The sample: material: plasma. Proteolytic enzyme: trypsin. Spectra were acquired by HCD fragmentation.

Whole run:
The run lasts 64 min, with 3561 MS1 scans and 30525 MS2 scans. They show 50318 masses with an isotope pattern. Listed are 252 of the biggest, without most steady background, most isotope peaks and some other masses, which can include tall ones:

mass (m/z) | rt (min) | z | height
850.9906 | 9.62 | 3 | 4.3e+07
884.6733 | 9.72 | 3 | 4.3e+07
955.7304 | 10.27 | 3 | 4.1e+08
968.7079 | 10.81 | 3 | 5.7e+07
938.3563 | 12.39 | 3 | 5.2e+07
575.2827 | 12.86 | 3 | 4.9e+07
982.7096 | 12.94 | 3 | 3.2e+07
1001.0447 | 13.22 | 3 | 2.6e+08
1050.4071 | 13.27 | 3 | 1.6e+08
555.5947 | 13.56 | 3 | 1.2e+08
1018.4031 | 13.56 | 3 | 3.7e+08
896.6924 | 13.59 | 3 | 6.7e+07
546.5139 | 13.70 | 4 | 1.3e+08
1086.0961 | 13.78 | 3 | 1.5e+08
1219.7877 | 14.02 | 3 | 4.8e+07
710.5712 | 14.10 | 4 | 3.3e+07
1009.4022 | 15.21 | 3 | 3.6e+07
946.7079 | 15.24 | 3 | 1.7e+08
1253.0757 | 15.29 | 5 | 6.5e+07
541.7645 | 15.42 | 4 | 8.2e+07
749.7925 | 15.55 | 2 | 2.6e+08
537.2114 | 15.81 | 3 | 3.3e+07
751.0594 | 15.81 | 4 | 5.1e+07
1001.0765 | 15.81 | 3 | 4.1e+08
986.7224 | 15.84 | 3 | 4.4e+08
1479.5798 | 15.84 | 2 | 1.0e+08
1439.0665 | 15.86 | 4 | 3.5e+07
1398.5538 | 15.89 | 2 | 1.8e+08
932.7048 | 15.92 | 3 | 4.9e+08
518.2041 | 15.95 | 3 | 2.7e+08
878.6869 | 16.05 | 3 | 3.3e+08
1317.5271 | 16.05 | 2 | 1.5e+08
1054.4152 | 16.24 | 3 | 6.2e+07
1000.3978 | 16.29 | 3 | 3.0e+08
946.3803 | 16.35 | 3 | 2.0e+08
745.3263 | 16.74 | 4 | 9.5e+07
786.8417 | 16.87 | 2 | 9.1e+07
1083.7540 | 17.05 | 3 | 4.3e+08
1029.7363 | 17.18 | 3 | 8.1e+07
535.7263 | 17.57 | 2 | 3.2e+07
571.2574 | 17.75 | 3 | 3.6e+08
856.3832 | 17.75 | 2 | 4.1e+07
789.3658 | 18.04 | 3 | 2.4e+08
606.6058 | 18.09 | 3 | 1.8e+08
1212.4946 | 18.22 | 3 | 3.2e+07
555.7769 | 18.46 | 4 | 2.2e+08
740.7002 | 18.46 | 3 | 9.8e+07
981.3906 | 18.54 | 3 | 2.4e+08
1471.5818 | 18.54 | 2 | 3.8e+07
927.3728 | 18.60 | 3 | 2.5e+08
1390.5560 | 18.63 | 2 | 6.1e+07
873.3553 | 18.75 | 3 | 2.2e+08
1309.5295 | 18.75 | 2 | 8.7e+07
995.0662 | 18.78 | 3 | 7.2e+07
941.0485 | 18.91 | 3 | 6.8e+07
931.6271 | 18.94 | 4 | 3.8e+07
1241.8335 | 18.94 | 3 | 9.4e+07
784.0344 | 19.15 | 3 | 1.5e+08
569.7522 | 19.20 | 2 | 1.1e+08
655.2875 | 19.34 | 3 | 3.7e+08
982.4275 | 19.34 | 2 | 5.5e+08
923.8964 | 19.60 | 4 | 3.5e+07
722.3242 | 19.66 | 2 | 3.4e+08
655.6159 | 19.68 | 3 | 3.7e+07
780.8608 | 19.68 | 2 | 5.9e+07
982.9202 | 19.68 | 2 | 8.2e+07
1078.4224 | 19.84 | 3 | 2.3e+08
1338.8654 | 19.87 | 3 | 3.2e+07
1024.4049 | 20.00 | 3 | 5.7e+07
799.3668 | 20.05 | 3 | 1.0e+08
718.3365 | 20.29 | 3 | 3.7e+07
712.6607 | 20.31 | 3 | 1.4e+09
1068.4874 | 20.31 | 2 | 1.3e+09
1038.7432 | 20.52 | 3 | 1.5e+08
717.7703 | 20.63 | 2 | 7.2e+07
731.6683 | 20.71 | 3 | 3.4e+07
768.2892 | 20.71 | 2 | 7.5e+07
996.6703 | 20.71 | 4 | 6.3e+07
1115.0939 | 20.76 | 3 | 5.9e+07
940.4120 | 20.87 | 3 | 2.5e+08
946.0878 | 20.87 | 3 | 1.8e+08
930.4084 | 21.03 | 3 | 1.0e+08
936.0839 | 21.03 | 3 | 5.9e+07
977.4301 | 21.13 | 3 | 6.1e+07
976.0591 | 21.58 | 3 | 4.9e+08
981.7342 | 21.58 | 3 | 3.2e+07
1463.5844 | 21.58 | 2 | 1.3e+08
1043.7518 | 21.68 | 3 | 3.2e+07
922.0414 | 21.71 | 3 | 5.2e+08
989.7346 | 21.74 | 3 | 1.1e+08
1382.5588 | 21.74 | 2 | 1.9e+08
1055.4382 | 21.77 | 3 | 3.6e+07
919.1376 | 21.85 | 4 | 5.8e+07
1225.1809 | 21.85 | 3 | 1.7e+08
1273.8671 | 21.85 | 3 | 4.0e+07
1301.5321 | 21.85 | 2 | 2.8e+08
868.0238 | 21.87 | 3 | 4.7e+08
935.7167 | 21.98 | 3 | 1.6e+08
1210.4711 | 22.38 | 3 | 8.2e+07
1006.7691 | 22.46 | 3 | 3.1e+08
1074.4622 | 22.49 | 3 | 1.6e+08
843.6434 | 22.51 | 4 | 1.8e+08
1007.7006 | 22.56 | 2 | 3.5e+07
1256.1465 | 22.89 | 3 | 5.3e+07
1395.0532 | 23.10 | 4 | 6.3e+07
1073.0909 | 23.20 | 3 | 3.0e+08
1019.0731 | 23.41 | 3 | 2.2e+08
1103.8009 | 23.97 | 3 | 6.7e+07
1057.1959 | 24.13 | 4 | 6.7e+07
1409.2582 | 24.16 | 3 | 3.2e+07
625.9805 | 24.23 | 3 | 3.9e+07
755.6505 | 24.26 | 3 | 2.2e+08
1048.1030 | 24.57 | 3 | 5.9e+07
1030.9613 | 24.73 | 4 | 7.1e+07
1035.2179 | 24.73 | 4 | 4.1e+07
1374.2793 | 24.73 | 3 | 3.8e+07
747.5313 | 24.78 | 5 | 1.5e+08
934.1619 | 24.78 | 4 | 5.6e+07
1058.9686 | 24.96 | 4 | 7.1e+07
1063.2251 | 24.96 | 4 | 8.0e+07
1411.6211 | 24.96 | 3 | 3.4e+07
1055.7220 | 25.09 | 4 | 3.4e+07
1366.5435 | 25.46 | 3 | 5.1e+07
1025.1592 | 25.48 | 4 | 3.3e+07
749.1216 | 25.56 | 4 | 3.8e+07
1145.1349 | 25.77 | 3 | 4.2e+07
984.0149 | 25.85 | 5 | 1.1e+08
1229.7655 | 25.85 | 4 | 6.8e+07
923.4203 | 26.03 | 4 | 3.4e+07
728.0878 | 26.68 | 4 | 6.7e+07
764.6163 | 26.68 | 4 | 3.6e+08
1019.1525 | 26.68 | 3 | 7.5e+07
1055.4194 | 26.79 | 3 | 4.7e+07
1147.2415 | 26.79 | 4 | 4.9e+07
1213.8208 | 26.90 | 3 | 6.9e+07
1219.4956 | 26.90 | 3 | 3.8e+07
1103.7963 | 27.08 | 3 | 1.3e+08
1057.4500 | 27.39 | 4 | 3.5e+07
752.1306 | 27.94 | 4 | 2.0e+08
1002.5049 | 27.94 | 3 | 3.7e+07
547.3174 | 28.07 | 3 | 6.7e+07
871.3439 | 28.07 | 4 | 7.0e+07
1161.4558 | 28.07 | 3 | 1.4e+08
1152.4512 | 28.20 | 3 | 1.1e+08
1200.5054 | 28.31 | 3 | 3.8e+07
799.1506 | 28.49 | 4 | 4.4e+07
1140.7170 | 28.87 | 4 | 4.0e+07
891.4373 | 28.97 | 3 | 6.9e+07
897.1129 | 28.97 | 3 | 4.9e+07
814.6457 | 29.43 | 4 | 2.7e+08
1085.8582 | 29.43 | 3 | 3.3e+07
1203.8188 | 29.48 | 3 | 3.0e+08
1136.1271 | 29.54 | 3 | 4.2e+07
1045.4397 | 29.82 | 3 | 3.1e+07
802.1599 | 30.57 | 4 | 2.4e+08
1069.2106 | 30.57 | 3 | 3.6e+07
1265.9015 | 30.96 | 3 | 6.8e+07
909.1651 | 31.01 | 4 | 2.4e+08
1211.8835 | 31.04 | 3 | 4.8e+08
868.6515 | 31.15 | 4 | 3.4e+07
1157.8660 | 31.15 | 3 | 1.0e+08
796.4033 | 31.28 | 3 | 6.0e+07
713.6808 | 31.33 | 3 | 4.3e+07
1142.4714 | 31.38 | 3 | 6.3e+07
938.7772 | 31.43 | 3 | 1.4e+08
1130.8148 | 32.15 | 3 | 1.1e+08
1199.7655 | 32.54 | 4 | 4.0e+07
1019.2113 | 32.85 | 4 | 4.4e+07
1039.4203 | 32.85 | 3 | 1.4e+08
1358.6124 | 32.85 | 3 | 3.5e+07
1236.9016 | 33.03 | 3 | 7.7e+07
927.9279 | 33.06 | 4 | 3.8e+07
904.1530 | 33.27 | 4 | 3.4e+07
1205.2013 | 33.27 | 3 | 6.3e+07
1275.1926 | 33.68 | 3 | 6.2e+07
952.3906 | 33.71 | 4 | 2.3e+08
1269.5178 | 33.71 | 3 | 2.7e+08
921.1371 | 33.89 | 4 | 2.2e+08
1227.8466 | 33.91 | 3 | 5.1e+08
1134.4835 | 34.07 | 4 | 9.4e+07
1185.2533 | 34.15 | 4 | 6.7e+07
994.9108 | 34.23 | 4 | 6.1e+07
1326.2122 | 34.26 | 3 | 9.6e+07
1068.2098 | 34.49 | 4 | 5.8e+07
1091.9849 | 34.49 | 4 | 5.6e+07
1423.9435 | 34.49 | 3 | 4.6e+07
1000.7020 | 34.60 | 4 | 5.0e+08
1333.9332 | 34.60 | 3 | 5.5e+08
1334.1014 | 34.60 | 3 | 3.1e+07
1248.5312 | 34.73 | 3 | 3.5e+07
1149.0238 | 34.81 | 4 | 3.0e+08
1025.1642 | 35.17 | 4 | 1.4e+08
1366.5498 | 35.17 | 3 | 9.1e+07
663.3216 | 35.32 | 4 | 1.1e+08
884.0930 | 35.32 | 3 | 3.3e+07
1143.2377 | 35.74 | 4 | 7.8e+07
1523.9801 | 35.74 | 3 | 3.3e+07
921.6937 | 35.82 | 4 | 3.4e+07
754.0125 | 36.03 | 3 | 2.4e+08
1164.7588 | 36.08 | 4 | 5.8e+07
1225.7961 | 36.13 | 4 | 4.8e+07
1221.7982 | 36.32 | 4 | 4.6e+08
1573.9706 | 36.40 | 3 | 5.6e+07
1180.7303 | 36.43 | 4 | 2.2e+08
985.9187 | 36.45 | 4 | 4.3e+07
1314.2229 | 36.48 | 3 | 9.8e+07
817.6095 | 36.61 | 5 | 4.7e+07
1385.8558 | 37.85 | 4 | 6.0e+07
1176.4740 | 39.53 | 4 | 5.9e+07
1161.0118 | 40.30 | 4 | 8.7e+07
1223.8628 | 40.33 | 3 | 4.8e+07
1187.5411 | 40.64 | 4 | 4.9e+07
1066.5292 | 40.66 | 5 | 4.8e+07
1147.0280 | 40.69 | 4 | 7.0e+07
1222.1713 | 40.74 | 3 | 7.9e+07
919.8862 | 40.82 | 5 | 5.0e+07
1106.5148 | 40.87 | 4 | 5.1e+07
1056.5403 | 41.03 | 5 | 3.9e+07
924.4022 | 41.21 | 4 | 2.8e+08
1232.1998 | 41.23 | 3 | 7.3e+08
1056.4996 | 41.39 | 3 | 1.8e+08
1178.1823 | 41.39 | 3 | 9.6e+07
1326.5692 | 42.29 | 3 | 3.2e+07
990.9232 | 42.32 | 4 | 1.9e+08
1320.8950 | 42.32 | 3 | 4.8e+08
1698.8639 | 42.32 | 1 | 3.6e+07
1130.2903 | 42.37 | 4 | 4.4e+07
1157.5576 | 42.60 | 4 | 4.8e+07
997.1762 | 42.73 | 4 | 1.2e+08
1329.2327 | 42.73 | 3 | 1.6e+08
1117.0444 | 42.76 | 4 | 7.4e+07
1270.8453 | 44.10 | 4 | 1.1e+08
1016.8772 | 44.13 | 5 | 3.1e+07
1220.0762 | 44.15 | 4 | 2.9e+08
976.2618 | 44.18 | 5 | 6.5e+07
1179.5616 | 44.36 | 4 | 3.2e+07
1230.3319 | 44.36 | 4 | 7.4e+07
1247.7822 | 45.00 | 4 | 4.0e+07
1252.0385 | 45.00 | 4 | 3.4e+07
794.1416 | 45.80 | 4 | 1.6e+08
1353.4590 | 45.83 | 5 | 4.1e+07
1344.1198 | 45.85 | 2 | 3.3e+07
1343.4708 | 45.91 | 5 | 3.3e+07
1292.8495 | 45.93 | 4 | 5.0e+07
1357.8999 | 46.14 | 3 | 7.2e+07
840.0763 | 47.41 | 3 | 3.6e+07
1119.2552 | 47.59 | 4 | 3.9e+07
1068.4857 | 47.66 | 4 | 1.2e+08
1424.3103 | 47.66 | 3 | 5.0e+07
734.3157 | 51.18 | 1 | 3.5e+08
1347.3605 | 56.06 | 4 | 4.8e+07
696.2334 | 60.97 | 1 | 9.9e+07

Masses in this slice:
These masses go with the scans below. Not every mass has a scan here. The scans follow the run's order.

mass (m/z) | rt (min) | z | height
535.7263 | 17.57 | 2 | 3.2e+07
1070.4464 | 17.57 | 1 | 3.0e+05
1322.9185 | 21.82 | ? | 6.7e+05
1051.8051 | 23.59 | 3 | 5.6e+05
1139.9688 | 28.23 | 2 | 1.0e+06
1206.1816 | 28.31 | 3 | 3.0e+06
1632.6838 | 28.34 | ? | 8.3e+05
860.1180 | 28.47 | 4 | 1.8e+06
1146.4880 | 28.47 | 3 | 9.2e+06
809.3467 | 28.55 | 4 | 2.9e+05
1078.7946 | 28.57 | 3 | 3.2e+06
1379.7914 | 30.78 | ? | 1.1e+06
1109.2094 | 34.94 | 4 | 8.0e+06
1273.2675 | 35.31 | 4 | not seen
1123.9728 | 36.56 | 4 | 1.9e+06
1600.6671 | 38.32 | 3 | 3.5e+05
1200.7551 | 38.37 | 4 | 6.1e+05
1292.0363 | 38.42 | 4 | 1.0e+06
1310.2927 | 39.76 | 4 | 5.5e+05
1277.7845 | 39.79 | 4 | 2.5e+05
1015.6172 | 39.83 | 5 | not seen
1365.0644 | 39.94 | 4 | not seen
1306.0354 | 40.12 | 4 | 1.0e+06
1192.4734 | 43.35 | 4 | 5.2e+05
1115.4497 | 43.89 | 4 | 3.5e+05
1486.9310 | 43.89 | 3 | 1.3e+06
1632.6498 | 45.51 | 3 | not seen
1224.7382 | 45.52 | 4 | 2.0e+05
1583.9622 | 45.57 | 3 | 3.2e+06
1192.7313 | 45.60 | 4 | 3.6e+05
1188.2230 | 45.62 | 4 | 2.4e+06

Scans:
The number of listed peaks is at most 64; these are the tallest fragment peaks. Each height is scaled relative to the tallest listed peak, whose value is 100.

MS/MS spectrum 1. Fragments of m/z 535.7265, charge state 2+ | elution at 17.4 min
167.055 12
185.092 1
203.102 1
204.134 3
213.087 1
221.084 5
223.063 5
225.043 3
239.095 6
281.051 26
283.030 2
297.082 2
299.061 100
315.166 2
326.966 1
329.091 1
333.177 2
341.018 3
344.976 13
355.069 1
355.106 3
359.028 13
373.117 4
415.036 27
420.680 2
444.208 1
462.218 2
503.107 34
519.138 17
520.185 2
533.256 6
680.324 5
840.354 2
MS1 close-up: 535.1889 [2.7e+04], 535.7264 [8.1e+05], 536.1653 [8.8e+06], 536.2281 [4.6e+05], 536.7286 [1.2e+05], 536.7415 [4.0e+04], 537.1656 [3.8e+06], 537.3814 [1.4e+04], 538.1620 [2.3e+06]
Best match: ETC(+57.02)FAEEGK (strong)
Matched peaks: 203.102 (a2) | 204.134 (y2) | 213.087 (b2-H2O) | 315.166 (y3-H2O) | 333.177 (y3) | 373.117 (b3-H2O) | 420.680 (y7^2+) | 444.208 (y4-H2O) | 462.218 (y4) | 520.185 (b4-H2O) | 533.256 (y5) | 680.324 (y6) | 840.354 (y7)

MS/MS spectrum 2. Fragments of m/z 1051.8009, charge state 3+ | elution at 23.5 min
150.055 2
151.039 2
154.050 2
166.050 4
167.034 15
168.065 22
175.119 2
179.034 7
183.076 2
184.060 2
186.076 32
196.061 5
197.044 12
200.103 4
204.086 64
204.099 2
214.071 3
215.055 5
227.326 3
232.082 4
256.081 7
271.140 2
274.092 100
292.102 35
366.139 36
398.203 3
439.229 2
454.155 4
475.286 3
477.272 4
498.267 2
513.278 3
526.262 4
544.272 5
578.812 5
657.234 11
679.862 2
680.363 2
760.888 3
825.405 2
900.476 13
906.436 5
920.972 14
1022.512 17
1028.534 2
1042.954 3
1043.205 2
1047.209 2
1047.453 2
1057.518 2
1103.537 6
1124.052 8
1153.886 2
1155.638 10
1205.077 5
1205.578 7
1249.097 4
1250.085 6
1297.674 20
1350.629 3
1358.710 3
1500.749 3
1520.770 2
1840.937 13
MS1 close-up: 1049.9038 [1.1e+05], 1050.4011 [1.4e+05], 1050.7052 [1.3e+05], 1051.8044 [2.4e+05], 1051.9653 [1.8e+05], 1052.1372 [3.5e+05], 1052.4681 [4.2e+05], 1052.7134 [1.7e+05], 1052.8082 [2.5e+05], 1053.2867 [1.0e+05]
Best match: none found

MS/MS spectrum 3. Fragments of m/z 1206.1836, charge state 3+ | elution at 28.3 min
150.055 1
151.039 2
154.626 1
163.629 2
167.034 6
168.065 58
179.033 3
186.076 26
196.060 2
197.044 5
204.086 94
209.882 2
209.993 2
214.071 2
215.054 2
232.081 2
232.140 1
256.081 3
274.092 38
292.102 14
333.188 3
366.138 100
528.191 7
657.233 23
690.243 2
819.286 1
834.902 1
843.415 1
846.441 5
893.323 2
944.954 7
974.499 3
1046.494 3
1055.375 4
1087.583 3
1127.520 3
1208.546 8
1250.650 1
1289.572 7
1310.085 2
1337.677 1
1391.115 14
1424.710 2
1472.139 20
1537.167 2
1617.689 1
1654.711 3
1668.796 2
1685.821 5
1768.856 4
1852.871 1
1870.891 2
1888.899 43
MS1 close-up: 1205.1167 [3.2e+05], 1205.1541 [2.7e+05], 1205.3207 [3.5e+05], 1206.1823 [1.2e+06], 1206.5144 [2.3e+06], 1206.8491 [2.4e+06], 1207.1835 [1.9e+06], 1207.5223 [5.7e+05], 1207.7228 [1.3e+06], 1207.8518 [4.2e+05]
Best match: FNSSYLQGTNQITGR plus an N-glycan near 1931 Da; its composition is open (strong)
Matched peaks: 168.065 (oxonium HexNAc-2H2O) | 186.076 (oxonium HexNAc-H2O) | 204.086 (oxonium HexNAc) | 232.140 (y2) | 333.188 (y3) | 366.138 (oxonium HexHexNAc) | 528.191 (oxonium Hex2HexNAc) | 843.415 (Y0^2+) | 846.441 (y8) | 944.954 (Y1^2+) | 974.499 (y9) | 1046.494 (Y2^2+) | 1087.583 (y10) | 1127.520 (Y3^2+) | 1208.546 (Y4^2+) | 1250.650 (y11) | 1289.572 (Y5^2+) | 1337.677 (y12) | 1424.710 (y13) | 1685.821 (Y0) | 1888.899 (Y1)

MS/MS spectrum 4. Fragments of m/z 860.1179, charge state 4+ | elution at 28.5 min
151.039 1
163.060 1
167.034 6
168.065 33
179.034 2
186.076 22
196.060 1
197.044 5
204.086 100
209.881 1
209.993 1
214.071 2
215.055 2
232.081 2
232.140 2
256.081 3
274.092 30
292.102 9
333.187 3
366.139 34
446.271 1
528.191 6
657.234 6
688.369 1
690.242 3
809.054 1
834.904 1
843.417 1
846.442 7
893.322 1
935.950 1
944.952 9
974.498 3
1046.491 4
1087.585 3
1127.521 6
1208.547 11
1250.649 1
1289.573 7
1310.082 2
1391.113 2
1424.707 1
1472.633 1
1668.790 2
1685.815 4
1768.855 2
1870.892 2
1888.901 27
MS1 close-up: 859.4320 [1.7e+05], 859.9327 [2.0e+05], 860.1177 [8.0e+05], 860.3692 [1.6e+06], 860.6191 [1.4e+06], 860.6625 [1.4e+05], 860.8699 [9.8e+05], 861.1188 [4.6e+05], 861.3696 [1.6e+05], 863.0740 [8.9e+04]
Best match: FN(+1751.62)SSYLQGTNQITGR (strong)
Matched peaks: 168.065 (oxonium HexNAc-2H2O) | 186.076 (oxonium HexNAc-H2O) | 204.086 (oxonium HexNAc) | 232.140 (y2) | 274.092 (oxonium NeuAc-H2O) | 292.102 (oxonium NeuAc) | 333.187 (y3) | 366.139 (oxonium HexHexNAc) | 446.271 (y4) | 528.191 (oxonium Hex2HexNAc) | 657.234 (oxonium HexHexNAcNeuAc) | 688.369 (y6) | 843.417 (Y0^2+) | 846.442 (y8) | 944.952 (Y1^2+) | 974.498 (y9) | 1046.491 (Y2^2+) | 1087.585 (y10) | 1127.521 (Y3^2+) | 1208.547 (Y4^2+) | 1250.649 (y11) | 1289.573 (Y5^2+) | 1424.707 (y13) | 1685.815 (Y0) | 1888.901 (Y1)

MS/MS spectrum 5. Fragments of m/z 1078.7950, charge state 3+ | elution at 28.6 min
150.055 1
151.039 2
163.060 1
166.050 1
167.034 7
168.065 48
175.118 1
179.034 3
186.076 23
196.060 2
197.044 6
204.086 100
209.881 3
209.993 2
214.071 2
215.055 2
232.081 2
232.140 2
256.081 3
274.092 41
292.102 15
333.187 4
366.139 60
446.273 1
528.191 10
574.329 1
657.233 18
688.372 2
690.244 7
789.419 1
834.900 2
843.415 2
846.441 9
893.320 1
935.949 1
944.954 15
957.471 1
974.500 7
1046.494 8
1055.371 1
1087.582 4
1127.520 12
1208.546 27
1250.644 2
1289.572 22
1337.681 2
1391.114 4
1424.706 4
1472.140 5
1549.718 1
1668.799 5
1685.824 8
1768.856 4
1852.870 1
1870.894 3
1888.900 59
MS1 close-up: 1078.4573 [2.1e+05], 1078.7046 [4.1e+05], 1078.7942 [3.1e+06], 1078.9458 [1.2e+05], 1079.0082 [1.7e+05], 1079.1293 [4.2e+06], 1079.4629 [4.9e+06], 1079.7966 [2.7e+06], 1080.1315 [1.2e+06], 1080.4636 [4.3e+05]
Best match: FN(+1548.54)SSYLQGTNQITGR (strong)
Matched peaks: 168.065 (oxonium HexNAc-2H2O) | 175.118 (y1) | 186.076 (oxonium HexNAc-H2O) | 204.086 (oxonium HexNAc) | 232.140 (y2) | 274.092 (oxonium NeuAc-H2O) | 292.102 (oxonium NeuAc) | 333.187 (y3) | 366.139 (oxonium HexHexNAc) | 446.273 (y4) | 528.191 (oxonium Hex2HexNAc) | 574.329 (y5) | 657.233 (oxonium HexHexNAcNeuAc) | 688.372 (y6) | 789.419 (y7) | 843.415 (Y0^2+) | 846.441 (y8) | 944.954 (Y1^2+) | 957.471 (y9-NH3) | 974.500 (y9) | 1046.494 (Y2^2+) | 1087.582 (y10) | 1127.520 (Y3^2+) | 1208.546 (Y4^2+) | 1250.644 (y11) | 1289.572 (Y5^2+) | 1337.681 (y12) | 1424.706 (y13) | 1685.824 (Y0) | 1888.900 (Y1)

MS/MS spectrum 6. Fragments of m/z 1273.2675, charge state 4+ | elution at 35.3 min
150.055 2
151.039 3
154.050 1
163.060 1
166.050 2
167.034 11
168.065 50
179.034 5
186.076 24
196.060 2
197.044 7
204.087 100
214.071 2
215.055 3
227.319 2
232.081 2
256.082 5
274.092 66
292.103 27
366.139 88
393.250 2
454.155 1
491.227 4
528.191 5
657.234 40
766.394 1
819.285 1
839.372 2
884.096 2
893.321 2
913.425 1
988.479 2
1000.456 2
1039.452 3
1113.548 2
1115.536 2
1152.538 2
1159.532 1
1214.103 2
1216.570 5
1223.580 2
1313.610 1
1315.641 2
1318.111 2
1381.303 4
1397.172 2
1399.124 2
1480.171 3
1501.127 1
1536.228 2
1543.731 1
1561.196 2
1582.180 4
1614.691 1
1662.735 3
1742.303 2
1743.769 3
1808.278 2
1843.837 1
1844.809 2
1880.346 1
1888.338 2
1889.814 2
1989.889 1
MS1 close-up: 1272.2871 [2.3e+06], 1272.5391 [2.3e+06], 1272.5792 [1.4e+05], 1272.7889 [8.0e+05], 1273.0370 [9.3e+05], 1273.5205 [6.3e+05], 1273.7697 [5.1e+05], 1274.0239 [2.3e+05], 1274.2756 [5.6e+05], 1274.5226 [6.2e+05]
Best match: TLN(+2861.00)QSSDELQLSM(+15.99)GNAMFVK (strong)
Matched peaks: 168.065 (oxonium HexNAc-2H2O) | 186.076 (oxonium HexNAc-H2O) | 204.087 (oxonium HexNAc) | 274.092 (oxonium NeuAc-H2O) | 292.103 (oxonium NeuAc) | 366.139 (oxonium HexHexNAc) | 393.250 (y3) | 528.191 (oxonium Hex2HexNAc) | 657.234 (oxonium HexHexNAcNeuAc) | 766.394 (y7) | 913.425 (y8) | 1000.456 (y9) | 1113.548 (y10) | 1216.570 (Y1^2+) | 1223.580 (y11-H2O) | 1318.111 (Y2^2+) | 1399.124 (Y3^2+) | 1480.171 (Y4^2+) | 1561.196 (Y5^2+)

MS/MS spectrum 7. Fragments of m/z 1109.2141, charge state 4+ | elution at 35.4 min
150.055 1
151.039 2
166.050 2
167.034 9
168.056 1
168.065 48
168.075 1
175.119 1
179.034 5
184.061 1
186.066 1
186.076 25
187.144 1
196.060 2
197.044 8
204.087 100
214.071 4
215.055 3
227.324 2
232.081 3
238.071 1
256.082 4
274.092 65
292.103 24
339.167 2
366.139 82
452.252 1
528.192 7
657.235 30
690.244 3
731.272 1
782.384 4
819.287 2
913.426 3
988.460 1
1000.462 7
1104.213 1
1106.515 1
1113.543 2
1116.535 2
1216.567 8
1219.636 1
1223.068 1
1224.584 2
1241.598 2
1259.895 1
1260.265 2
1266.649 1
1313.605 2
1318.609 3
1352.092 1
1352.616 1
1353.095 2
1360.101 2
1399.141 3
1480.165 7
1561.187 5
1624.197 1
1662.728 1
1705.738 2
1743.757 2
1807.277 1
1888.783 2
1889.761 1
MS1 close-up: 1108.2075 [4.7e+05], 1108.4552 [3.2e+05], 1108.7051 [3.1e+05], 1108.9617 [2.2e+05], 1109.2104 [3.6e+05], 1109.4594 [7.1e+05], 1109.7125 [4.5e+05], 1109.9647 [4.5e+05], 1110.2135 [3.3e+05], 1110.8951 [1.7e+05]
Best match: TLN(+2204.77)QSSDELQLSMGNAM(+15.99)FVK (strong)
Matched peaks: 168.065 (oxonium HexNAc-2H2O) | 186.076 (oxonium HexNAc-H2O) | 187.144 (a2) | 204.087 (oxonium HexNAc) | 274.092 (oxonium NeuAc-H2O) | 292.103 (oxonium NeuAc) | 366.139 (oxonium HexHexNAc) | 528.192 (oxonium Hex2HexNAc) | 657.235 (oxonium HexHexNAcNeuAc) | 782.384 (y7) | 913.426 (y8) | 988.460 (b9) | 1000.462 (y9) | 1113.543 (y10) | 1116.535 (b10) | 1216.567 (Y1^2+) | 1224.584 (y11-NH3) | 1241.598 (y11) | 1399.141 (Y3^2+) | 1480.165 (Y4^2+) | 1561.187 (Y5^2+)

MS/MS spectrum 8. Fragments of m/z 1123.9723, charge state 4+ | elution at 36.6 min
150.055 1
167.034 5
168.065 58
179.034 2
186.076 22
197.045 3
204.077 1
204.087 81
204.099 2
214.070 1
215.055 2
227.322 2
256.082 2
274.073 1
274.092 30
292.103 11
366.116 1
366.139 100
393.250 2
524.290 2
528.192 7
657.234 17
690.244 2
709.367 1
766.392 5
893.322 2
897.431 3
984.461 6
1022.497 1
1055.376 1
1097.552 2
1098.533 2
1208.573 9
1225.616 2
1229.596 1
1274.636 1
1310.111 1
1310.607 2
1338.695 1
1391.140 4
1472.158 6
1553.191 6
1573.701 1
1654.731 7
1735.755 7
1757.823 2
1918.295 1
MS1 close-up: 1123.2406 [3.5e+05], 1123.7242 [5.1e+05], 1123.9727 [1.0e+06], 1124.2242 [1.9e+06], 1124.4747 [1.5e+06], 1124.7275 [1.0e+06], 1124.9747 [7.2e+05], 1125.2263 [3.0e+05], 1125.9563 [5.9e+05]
Best match: TLN(+2278.81)QSSDELQLSMGNAMFVK selected as M+1 (strong)
Matched peaks: 168.065 (oxonium HexNAc-2H2O) | 186.076 (oxonium HexNAc-H2O) | 204.087 (oxonium HexNAc) | 274.092 (oxonium NeuAc-H2O) | 292.103 (oxonium NeuAc) | 366.139 (oxonium HexHexNAc) | 393.250 (y3) | 524.290 (y4) | 528.192 (oxonium Hex2HexNAc) | 657.234 (oxonium HexHexNAcNeuAc) | 709.367 (y6) | 766.392 (y7) | 897.431 (y8) | 984.461 (y9) | 1097.552 (y10) | 1208.573 (y11-NH3) | 1225.616 (y11) | 1229.596 (b11) | 1310.111 (Y2^2+) | 1310.607 (Y2^2+ isotope) | 1338.695 (y12) | 1391.140 (Y3^2+) | 1472.158 (Y4^2+) | 1553.191 (Y5^2+)

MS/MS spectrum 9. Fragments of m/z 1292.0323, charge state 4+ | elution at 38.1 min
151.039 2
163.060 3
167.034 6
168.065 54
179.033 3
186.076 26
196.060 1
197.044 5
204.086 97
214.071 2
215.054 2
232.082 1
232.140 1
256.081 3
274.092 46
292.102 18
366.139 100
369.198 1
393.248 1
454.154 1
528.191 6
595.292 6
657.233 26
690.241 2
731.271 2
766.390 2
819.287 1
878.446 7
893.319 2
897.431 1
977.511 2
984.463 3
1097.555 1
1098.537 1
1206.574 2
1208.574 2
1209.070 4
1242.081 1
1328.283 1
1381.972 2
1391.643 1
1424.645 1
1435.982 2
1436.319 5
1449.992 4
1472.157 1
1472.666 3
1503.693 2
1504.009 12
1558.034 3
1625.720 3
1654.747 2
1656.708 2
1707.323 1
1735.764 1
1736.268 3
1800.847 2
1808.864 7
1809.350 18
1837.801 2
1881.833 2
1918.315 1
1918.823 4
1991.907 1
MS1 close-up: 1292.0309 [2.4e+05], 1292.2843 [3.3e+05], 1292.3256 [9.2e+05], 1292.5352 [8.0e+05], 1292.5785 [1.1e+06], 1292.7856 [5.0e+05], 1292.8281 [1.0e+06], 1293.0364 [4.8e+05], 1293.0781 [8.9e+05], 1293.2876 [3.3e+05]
Best match: unassigned

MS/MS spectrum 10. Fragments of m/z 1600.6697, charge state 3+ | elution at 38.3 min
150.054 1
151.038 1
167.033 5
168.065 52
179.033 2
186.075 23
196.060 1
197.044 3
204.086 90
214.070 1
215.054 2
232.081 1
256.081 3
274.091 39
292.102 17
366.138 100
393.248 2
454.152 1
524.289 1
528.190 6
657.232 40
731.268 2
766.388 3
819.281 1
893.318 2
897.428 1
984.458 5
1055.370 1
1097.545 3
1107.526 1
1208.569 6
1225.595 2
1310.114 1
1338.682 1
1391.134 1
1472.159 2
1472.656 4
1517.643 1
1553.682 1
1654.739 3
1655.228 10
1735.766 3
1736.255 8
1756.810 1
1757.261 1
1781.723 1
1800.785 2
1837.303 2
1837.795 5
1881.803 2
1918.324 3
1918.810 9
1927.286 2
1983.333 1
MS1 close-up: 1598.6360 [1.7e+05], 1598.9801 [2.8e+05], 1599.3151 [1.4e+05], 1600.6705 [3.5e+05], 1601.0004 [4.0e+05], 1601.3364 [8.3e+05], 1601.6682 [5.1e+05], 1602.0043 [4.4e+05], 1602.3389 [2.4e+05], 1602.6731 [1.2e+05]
Best match: TLNQSSDELQLSMGNAMFVK carrying about 2587 Da of N-glycan of unsettled composition (strong)
Matched peaks: 168.065 (oxonium HexNAc-2H2O) | 186.075 (oxonium HexNAc-H2O) | 204.086 (oxonium HexNAc) | 274.091 (oxonium NeuAc-H2O) | 292.102 (oxonium NeuAc) | 366.138 (oxonium HexHexNAc) | 393.248 (y3) | 524.289 (y4) | 528.190 (oxonium Hex2HexNAc) | 657.232 (oxonium HexHexNAcNeuAc) | 766.388 (y7) | 897.428 (y8) | 984.458 (y9) | 1097.545 (y10) | 1208.569 (y11-NH3) | 1225.595 (y11) | 1310.114 (Y2^2+) | 1338.682 (y12) | 1391.134 (Y3^2+) | 1472.159 (Y4^2+) | 1472.656 (Y4^2+ isotope) | 1756.810 (y16)

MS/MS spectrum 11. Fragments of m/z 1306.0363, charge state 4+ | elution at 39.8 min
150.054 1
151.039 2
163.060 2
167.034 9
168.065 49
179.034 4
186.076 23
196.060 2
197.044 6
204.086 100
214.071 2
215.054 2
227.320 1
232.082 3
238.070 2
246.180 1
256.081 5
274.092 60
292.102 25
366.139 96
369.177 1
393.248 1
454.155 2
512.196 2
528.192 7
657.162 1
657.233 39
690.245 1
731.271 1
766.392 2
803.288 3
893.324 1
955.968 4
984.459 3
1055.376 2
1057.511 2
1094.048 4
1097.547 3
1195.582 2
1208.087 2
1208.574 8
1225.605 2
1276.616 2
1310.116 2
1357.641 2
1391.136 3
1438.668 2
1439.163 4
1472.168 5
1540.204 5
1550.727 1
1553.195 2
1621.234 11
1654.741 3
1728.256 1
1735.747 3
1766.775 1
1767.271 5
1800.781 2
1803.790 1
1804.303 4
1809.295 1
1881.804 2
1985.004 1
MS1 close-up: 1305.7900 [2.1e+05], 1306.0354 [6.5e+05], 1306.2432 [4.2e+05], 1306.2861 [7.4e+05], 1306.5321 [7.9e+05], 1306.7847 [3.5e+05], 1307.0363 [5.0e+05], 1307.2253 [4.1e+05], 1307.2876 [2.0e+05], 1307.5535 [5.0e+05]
Best match: TLN(+3007.06)QSSDELQLSMGNAMFVK selected as M+1 (strong)
Matched peaks: 168.065 (oxonium HexNAc-2H2O) | 186.076 (oxonium HexNAc-H2O) | 204.086 (oxonium HexNAc) | 246.180 (y2) | 274.092 (oxonium NeuAc-H2O) | 292.102 (oxonium NeuAc) | 366.139 (oxonium HexHexNAc) | 393.248 (y3) | 512.196 (oxonium HexHexNAcFuc) | 528.192 (oxonium Hex2HexNAc) | 657.233 (oxonium HexHexNAcNeuAc) | 766.392 (y7) | 984.459 (y9) | 1097.547 (y10) | 1208.574 (y11-NH3) | 1225.605 (y11) | 1310.116 (Y2^2+) | 1391.136 (Y3^2+) | 1472.168 (Y4^2+) | 1553.195 (Y5^2+) | 1803.790 (b17-NH3)

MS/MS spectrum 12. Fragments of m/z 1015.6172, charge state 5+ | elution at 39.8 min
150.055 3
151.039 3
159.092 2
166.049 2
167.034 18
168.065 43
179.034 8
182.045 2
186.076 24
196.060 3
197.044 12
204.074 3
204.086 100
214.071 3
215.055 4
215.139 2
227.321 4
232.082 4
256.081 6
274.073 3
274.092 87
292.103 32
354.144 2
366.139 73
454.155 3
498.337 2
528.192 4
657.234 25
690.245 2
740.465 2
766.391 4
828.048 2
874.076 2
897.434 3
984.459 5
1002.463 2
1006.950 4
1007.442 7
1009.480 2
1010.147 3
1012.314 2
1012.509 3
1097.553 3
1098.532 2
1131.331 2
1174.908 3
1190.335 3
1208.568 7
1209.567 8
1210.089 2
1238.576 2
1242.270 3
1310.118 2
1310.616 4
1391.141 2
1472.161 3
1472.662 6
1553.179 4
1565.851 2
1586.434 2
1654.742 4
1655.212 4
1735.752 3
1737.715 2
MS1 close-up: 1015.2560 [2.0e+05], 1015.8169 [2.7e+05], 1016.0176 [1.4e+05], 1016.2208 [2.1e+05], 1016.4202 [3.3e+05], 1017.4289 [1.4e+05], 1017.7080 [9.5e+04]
Best match: TLN(+2861.00)QSSDELQLSMGNAMFVK (strong)
Matched peaks: 168.065 (oxonium HexNAc-2H2O) | 186.076 (oxonium HexNAc-H2O) | 204.086 (oxonium HexNAc) | 215.139 (b2) | 274.092 (oxonium NeuAc-H2O) | 292.103 (oxonium NeuAc) | 366.139 (oxonium HexHexNAc) | 528.192 (oxonium Hex2HexNAc) | 657.234 (oxonium HexHexNAcNeuAc) | 766.391 (y7) | 897.434 (y8) | 984.459 (y9) | 1097.553 (y10) | 1208.568 (y11-NH3) | 1209.567 (y11-NH3 isotope) | 1310.118 (Y2^2+) | 1310.616 (Y2^2+ isotope) | 1391.141 (Y3^2+) | 1472.161 (Y4^2+) | 1472.662 (Y4^2+ isotope) | 1553.179 (Y5^2+)

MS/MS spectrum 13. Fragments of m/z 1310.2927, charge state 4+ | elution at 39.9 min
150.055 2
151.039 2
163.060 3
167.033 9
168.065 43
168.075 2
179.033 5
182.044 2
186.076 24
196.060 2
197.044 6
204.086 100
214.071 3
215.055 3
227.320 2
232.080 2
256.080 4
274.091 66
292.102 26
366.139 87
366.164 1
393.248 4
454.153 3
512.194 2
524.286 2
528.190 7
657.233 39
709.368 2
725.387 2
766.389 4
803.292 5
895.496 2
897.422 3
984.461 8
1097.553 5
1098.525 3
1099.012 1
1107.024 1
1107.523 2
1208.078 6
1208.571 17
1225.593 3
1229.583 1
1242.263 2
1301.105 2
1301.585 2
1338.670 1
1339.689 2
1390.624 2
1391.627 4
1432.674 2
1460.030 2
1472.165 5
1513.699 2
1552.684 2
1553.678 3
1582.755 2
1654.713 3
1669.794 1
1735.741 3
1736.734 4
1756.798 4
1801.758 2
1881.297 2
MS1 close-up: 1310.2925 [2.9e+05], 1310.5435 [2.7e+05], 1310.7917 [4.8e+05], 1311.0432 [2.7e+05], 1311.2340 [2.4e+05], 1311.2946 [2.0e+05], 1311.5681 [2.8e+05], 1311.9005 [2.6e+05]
Best match: TLNQSSDELQLSMGNAMFVK, glycosylated (about 3024 Da of glycan, composition uncertain), taking the precursor as the M+1 isotope peak (strong)
Matched peaks: 168.065 (oxonium HexNAc-2H2O) | 186.076 (oxonium HexNAc-H2O) | 204.086 (oxonium HexNAc) | 274.091 (oxonium NeuAc-H2O) | 292.102 (oxonium NeuAc) | 366.139 (oxonium HexHexNAc) | 393.248 (y3) | 512.194 (oxonium HexHexNAcFuc) | 524.286 (y4) | 528.190 (oxonium Hex2HexNAc) | 657.233 (oxonium HexHexNAcNeuAc) | 709.368 (y6) | 766.389 (y7) | 897.422 (y8) | 984.461 (y9) | 1097.553 (y10) | 1098.525 (b10-H2O) | 1107.024 (Y0^2+) | 1107.523 (Y0^2+ isotope) | 1208.571 (y11-NH3) | 1225.593 (y11) | 1229.583 (b11) | 1338.670 (y12) | 1472.165 (Y4^2+) | 1582.755 (y14) | 1669.794 (y15) | 1756.798 (y16)

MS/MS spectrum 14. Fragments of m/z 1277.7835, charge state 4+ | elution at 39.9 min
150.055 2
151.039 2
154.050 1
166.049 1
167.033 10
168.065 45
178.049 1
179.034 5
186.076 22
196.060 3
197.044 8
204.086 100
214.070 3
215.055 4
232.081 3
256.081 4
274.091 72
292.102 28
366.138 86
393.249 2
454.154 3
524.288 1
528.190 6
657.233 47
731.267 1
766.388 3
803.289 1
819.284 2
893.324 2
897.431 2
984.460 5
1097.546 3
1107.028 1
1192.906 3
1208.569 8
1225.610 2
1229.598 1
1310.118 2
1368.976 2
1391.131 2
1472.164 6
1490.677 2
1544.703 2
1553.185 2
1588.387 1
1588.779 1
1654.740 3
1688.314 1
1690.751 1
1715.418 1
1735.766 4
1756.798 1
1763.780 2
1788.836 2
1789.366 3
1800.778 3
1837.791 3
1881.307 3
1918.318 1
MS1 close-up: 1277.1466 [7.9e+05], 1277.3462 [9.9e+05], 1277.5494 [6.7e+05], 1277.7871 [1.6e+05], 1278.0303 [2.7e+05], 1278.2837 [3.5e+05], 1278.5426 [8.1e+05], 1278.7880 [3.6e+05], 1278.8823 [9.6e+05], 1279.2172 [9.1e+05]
Best match: TLNQSSDELQLSMGNAMFVK plus an N-glycan near 2895 Da; its composition is open (strong)
Matched peaks: 168.065 (oxonium HexNAc-2H2O) | 186.076 (oxonium HexNAc-H2O) | 204.086 (oxonium HexNAc) | 274.091 (oxonium NeuAc-H2O) | 292.102 (oxonium NeuAc) | 366.138 (oxonium HexHexNAc) | 393.249 (y3) | 524.288 (y4) | 528.190 (oxonium Hex2HexNAc) | 657.233 (oxonium HexHexNAcNeuAc) | 766.388 (y7) | 897.431 (y8) | 984.460 (y9) | 1097.546 (y10) | 1107.028 (Y0^2+) | 1208.569 (y11-NH3) | 1225.610 (y11) | 1229.598 (b11) | 1310.118 (Y2^2+) | 1391.131 (Y3^2+) | 1472.164 (Y4^2+) | 1553.185 (Y5^2+)

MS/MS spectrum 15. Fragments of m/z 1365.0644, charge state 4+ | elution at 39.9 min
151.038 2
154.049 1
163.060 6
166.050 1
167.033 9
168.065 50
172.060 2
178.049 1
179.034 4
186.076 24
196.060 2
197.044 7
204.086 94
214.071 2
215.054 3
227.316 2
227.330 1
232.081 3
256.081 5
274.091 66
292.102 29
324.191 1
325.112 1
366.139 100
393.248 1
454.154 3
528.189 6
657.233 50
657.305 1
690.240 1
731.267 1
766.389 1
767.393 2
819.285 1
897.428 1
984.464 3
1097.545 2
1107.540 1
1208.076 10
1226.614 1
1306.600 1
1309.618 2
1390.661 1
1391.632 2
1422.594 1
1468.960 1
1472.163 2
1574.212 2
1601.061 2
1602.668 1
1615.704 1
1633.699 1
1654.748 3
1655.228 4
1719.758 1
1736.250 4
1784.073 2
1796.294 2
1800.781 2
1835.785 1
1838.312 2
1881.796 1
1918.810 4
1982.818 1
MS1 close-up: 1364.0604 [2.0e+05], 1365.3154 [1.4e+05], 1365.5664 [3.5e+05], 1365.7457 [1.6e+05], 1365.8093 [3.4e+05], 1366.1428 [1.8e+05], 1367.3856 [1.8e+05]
Best match: unassigned

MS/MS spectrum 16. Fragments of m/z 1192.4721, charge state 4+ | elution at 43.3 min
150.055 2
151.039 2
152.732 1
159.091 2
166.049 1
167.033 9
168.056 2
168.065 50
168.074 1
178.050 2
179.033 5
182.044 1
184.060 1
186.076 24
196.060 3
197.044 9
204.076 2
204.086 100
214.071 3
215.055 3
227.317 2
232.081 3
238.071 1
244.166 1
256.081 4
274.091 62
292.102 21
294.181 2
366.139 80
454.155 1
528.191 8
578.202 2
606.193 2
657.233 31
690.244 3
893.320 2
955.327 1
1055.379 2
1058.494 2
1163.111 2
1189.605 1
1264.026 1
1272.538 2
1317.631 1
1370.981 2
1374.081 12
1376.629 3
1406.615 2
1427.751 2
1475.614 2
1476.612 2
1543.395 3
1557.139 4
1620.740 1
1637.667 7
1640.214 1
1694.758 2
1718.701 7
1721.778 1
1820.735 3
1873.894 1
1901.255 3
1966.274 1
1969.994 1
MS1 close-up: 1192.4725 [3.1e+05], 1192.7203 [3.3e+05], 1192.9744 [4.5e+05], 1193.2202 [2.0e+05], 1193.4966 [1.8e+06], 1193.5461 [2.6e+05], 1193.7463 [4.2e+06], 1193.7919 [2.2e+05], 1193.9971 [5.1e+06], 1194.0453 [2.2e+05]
Best match: none found

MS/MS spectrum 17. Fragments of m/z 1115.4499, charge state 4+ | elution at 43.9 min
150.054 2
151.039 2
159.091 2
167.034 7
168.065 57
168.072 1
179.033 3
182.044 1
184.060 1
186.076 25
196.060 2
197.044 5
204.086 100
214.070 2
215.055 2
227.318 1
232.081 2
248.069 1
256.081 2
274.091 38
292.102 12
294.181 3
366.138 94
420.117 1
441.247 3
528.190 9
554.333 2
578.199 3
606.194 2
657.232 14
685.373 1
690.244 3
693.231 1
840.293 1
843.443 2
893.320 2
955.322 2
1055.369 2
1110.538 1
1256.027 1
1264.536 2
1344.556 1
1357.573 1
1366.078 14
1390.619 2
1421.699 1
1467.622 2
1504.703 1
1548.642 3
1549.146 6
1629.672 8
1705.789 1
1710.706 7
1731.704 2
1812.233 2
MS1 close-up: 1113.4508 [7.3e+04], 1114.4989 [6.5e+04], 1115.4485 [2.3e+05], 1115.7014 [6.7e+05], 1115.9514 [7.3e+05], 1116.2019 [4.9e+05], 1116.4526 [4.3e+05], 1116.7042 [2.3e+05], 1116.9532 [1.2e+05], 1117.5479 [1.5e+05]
Best match: C(+57.02)SDGWSFDATTLDDNGTMLFFK carrying about 1931 Da of N-glycan of unsettled composition (strong)
Matched peaks: 159.091 (immonium W) | 168.065 (oxonium HexNAc-2H2O) | 186.076 (oxonium HexNAc-H2O) | 204.086 (oxonium HexNAc) | 248.069 (b2) | 294.181 (y2) | 366.138 (oxonium HexHexNAc) | 420.117 (b4) | 441.247 (y3) | 528.190 (oxonium Hex2HexNAc) | 554.333 (y4) | 578.199 (a5) | 606.194 (b5) | 685.373 (y5) | 693.231 (b6) | 840.293 (b7) | 843.443 (y7) | 955.322 (b8) | 1264.536 (Y0^2+) | 1366.078 (Y1^2+) | 1467.622 (Y2^2+) | 1548.642 (Y3^2+) | 1549.146 (Y3^2+ isotope) | 1629.672 (Y4^2+) | 1710.706 (Y5^2+)

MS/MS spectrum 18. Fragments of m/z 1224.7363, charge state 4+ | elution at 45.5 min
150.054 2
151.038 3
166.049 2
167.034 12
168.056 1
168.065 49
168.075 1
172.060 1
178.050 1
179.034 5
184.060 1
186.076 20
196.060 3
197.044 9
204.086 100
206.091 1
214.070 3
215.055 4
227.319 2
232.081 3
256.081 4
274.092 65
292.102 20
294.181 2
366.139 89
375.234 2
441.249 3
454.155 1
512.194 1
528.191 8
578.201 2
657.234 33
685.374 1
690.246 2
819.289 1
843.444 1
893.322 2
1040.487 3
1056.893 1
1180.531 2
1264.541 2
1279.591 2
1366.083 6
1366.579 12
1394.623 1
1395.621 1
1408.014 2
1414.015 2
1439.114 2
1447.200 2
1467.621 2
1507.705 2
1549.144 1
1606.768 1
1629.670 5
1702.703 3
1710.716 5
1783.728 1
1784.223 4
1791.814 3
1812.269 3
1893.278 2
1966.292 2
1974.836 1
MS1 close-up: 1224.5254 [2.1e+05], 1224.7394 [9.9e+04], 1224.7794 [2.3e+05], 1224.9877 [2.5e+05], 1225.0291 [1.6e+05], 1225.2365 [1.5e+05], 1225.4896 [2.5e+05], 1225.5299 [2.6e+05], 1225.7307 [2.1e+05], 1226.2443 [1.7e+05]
Best match: no confident match

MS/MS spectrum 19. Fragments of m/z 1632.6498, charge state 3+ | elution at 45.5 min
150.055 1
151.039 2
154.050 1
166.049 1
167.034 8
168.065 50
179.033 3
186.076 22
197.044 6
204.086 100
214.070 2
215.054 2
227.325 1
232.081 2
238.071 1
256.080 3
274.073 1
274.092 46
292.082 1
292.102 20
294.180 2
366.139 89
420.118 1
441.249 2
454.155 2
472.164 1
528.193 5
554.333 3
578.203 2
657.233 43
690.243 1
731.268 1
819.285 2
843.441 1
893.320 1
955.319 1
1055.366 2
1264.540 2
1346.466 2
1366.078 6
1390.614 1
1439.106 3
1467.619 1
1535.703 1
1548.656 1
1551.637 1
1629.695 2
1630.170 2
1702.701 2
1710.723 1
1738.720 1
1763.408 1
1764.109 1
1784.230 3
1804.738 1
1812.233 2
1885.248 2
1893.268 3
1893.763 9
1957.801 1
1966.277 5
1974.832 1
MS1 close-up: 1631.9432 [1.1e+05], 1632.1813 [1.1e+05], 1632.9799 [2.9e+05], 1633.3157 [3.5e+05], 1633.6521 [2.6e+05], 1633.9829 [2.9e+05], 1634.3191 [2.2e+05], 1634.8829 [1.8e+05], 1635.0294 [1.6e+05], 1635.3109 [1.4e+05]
Best match: C(+57.02)SDGWSFDATTLDDNGTMLFFK plus an N-glycan near 2368 Da; its composition is open (strong)
Matched peaks: 168.065 (oxonium HexNAc-2H2O) | 186.076 (oxonium HexNAc-H2O) | 204.086 (oxonium HexNAc) | 274.092 (oxonium NeuAc-H2O) | 292.102 (oxonium NeuAc) | 294.180 (y2) | 366.139 (oxonium HexHexNAc) | 420.118 (b4) | 441.249 (y3) | 528.193 (oxonium Hex2HexNAc) | 554.333 (y4) | 657.233 (oxonium HexHexNAcNeuAc) | 843.441 (y7) | 955.319 (b8) | 1264.540 (Y0^2+) | 1366.078 (Y1^2+) | 1439.106 (Y1+Fuc^2+) | 1467.619 (Y2^2+) | 1548.656 (Y3^2+)

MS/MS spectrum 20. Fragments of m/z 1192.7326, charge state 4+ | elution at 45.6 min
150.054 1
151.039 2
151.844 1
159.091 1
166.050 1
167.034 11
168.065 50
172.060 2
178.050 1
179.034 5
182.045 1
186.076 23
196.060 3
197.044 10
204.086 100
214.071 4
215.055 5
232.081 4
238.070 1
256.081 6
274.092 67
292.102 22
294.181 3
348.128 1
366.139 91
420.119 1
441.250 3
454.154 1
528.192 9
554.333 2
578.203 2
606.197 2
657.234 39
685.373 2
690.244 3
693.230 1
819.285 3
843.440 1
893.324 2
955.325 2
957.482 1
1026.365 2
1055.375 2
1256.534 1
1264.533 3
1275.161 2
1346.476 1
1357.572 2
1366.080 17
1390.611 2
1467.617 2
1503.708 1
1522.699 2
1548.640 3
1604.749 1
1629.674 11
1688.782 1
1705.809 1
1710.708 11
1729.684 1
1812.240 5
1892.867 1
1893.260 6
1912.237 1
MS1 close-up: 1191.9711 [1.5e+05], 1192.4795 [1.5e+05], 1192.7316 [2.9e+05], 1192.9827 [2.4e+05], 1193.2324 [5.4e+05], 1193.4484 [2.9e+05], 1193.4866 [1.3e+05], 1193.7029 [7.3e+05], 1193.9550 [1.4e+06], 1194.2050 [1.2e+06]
Best match: C(+57.02)SDGWSFDATTLDDNGTMLFFK plus an N-glycan near 2239 Da; its composition is open, taking the precursor as the M+1 isotope peak (strong)
Matched peaks: 159.091 (immonium W) | 168.065 (oxonium HexNAc-2H2O) | 186.076 (oxonium HexNAc-H2O) | 204.086 (oxonium HexNAc) | 294.181 (y2) | 366.139 (oxonium HexHexNAc) | 420.119 (b4) | 441.250 (y3) | 528.192 (oxonium Hex2HexNAc) | 554.333 (y4) | 578.203 (a5) | 606.197 (b5) | 685.373 (y5) | 693.230 (b6) | 843.440 (y7) | 955.325 (b8) | 957.482 (y8) | 1026.365 (b9) | 1264.533 (Y0^2+) | 1366.080 (Y1^2+) | 1467.617 (Y2^2+) | 1548.640 (Y3^2+) | 1629.674 (Y4^2+) | 1688.782 (y15) | 1710.708 (Y5^2+)

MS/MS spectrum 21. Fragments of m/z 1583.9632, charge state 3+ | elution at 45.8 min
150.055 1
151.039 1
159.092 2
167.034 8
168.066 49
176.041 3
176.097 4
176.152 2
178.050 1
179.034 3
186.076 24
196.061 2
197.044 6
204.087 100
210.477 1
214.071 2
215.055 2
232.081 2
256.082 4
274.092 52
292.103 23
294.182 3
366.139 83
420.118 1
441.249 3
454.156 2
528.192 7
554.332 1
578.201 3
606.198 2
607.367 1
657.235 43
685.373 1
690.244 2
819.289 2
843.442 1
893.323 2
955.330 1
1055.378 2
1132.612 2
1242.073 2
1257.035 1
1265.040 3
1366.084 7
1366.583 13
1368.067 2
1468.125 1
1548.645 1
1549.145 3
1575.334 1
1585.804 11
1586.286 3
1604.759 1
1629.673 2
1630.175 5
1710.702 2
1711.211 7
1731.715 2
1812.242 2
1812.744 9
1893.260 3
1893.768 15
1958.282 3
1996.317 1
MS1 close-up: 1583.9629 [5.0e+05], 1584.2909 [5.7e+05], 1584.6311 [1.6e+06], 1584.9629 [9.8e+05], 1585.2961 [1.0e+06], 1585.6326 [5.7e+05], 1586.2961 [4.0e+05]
Best match: C(+57.02)SDGWSFDATTLDDNGTMLFFK plus an N-glycan near 2222 Da; its composition is open (strong)
Matched peaks: 159.092 (immonium W) | 168.066 (oxonium HexNAc-2H2O) | 186.076 (oxonium HexNAc-H2O) | 204.087 (oxonium HexNAc) | 274.092 (oxonium NeuAc-H2O) | 292.103 (oxonium NeuAc) | 294.182 (y2) | 366.139 (oxonium HexHexNAc) | 420.118 (b4) | 441.249 (y3) | 528.192 (oxonium Hex2HexNAc) | 554.332 (y4) | 578.201 (a5) | 606.198 (b5) | 657.235 (oxonium HexHexNAcNeuAc) | 685.373 (y5) | 843.442 (y7) | 955.330 (b8) | 1366.084 (Y1^2+) | 1366.583 (Y1^2+ isotope) | 1548.645 (Y3^2+) | 1549.145 (Y3^2+ isotope) | 1629.673 (Y4^2+) | 1630.175 (Y4^2+ isotope) | 1710.702 (Y5^2+) | 1711.211 (Y5^2+ isotope)

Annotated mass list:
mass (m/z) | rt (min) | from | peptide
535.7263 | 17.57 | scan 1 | ETC(+57.02)FAEEGK
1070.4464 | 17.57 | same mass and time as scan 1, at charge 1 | ETC(+57.02)FAEEGK
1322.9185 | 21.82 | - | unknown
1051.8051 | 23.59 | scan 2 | unknown
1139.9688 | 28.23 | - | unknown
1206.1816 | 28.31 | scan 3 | FNSSYLQGTNQITGR, glycosylated (about 1931 Da of glycan, composition uncertain)
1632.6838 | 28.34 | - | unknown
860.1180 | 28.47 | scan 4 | FN(+1751.62)SSYLQGTNQITGR
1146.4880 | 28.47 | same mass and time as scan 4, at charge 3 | FN(+1751.62)SSYLQGTNQITGR
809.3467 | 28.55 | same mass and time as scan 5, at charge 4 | FN(+1548.54)SSYLQGTNQITGR
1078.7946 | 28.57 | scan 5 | FN(+1548.54)SSYLQGTNQITGR
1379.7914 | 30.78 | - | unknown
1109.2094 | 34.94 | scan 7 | TLN(+2204.77)QSSDELQLSMGNAM(+15.99)FVK
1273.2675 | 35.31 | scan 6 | TLN(+2861.00)QSSDELQLSM(+15.99)GNAMFVK
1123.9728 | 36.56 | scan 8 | TLN(+2278.81)QSSDELQLSMGNAMFVK selected as M+1
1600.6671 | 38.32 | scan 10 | TLNQSSDELQLSMGNAMFVK, glycosylated (about 2587 Da of glycan, composition uncertain)
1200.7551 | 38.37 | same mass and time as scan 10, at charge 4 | TLNQSSDELQLSMGNAMFVK with an N-glycan of about 2587 Da, composition not settled
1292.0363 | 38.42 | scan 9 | unknown
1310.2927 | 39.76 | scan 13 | TLNQSSDELQLSMGNAMFVK carrying about 3024 Da of N-glycan of unsettled composition, taking the precursor as the M+1 isotope peak
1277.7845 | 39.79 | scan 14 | TLNQSSDELQLSMGNAMFVK, glycosylated (about 2895 Da of glycan, composition uncertain)
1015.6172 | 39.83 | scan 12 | TLN(+2861.00)QSSDELQLSMGNAMFVK
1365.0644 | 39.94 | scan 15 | unknown
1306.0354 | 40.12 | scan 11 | TLN(+3007.06)QSSDELQLSMGNAMFVK selected as M+1
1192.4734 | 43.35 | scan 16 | unknown
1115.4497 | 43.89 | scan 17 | C(+57.02)SDGWSFDATTLDDNGTMLFFK carrying about 1931 Da of N-glycan of unsettled composition
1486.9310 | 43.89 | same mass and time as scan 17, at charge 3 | C(+57.02)SDGWSFDATTLDDNGTMLFFK plus an N-glycan near 1931 Da; its composition is open
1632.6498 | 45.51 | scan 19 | C(+57.02)SDGWSFDATTLDDNGTMLFFK with an N-glycan of about 2368 Da, composition not settled
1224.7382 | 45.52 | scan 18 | unknown
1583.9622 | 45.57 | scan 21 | C(+57.02)SDGWSFDATTLDDNGTMLFFK, glycosylated (about 2222 Da of glycan, composition uncertain)
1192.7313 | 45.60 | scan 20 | C(+57.02)SDGWSFDATTLDDNGTMLFFK with an N-glycan of about 2239 Da, composition not settled, taking the precursor as the M+1 isotope peak
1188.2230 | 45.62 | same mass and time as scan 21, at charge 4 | C(+57.02)SDGWSFDATTLDDNGTMLFFK carrying about 2222 Da of N-glycan of unsettled composition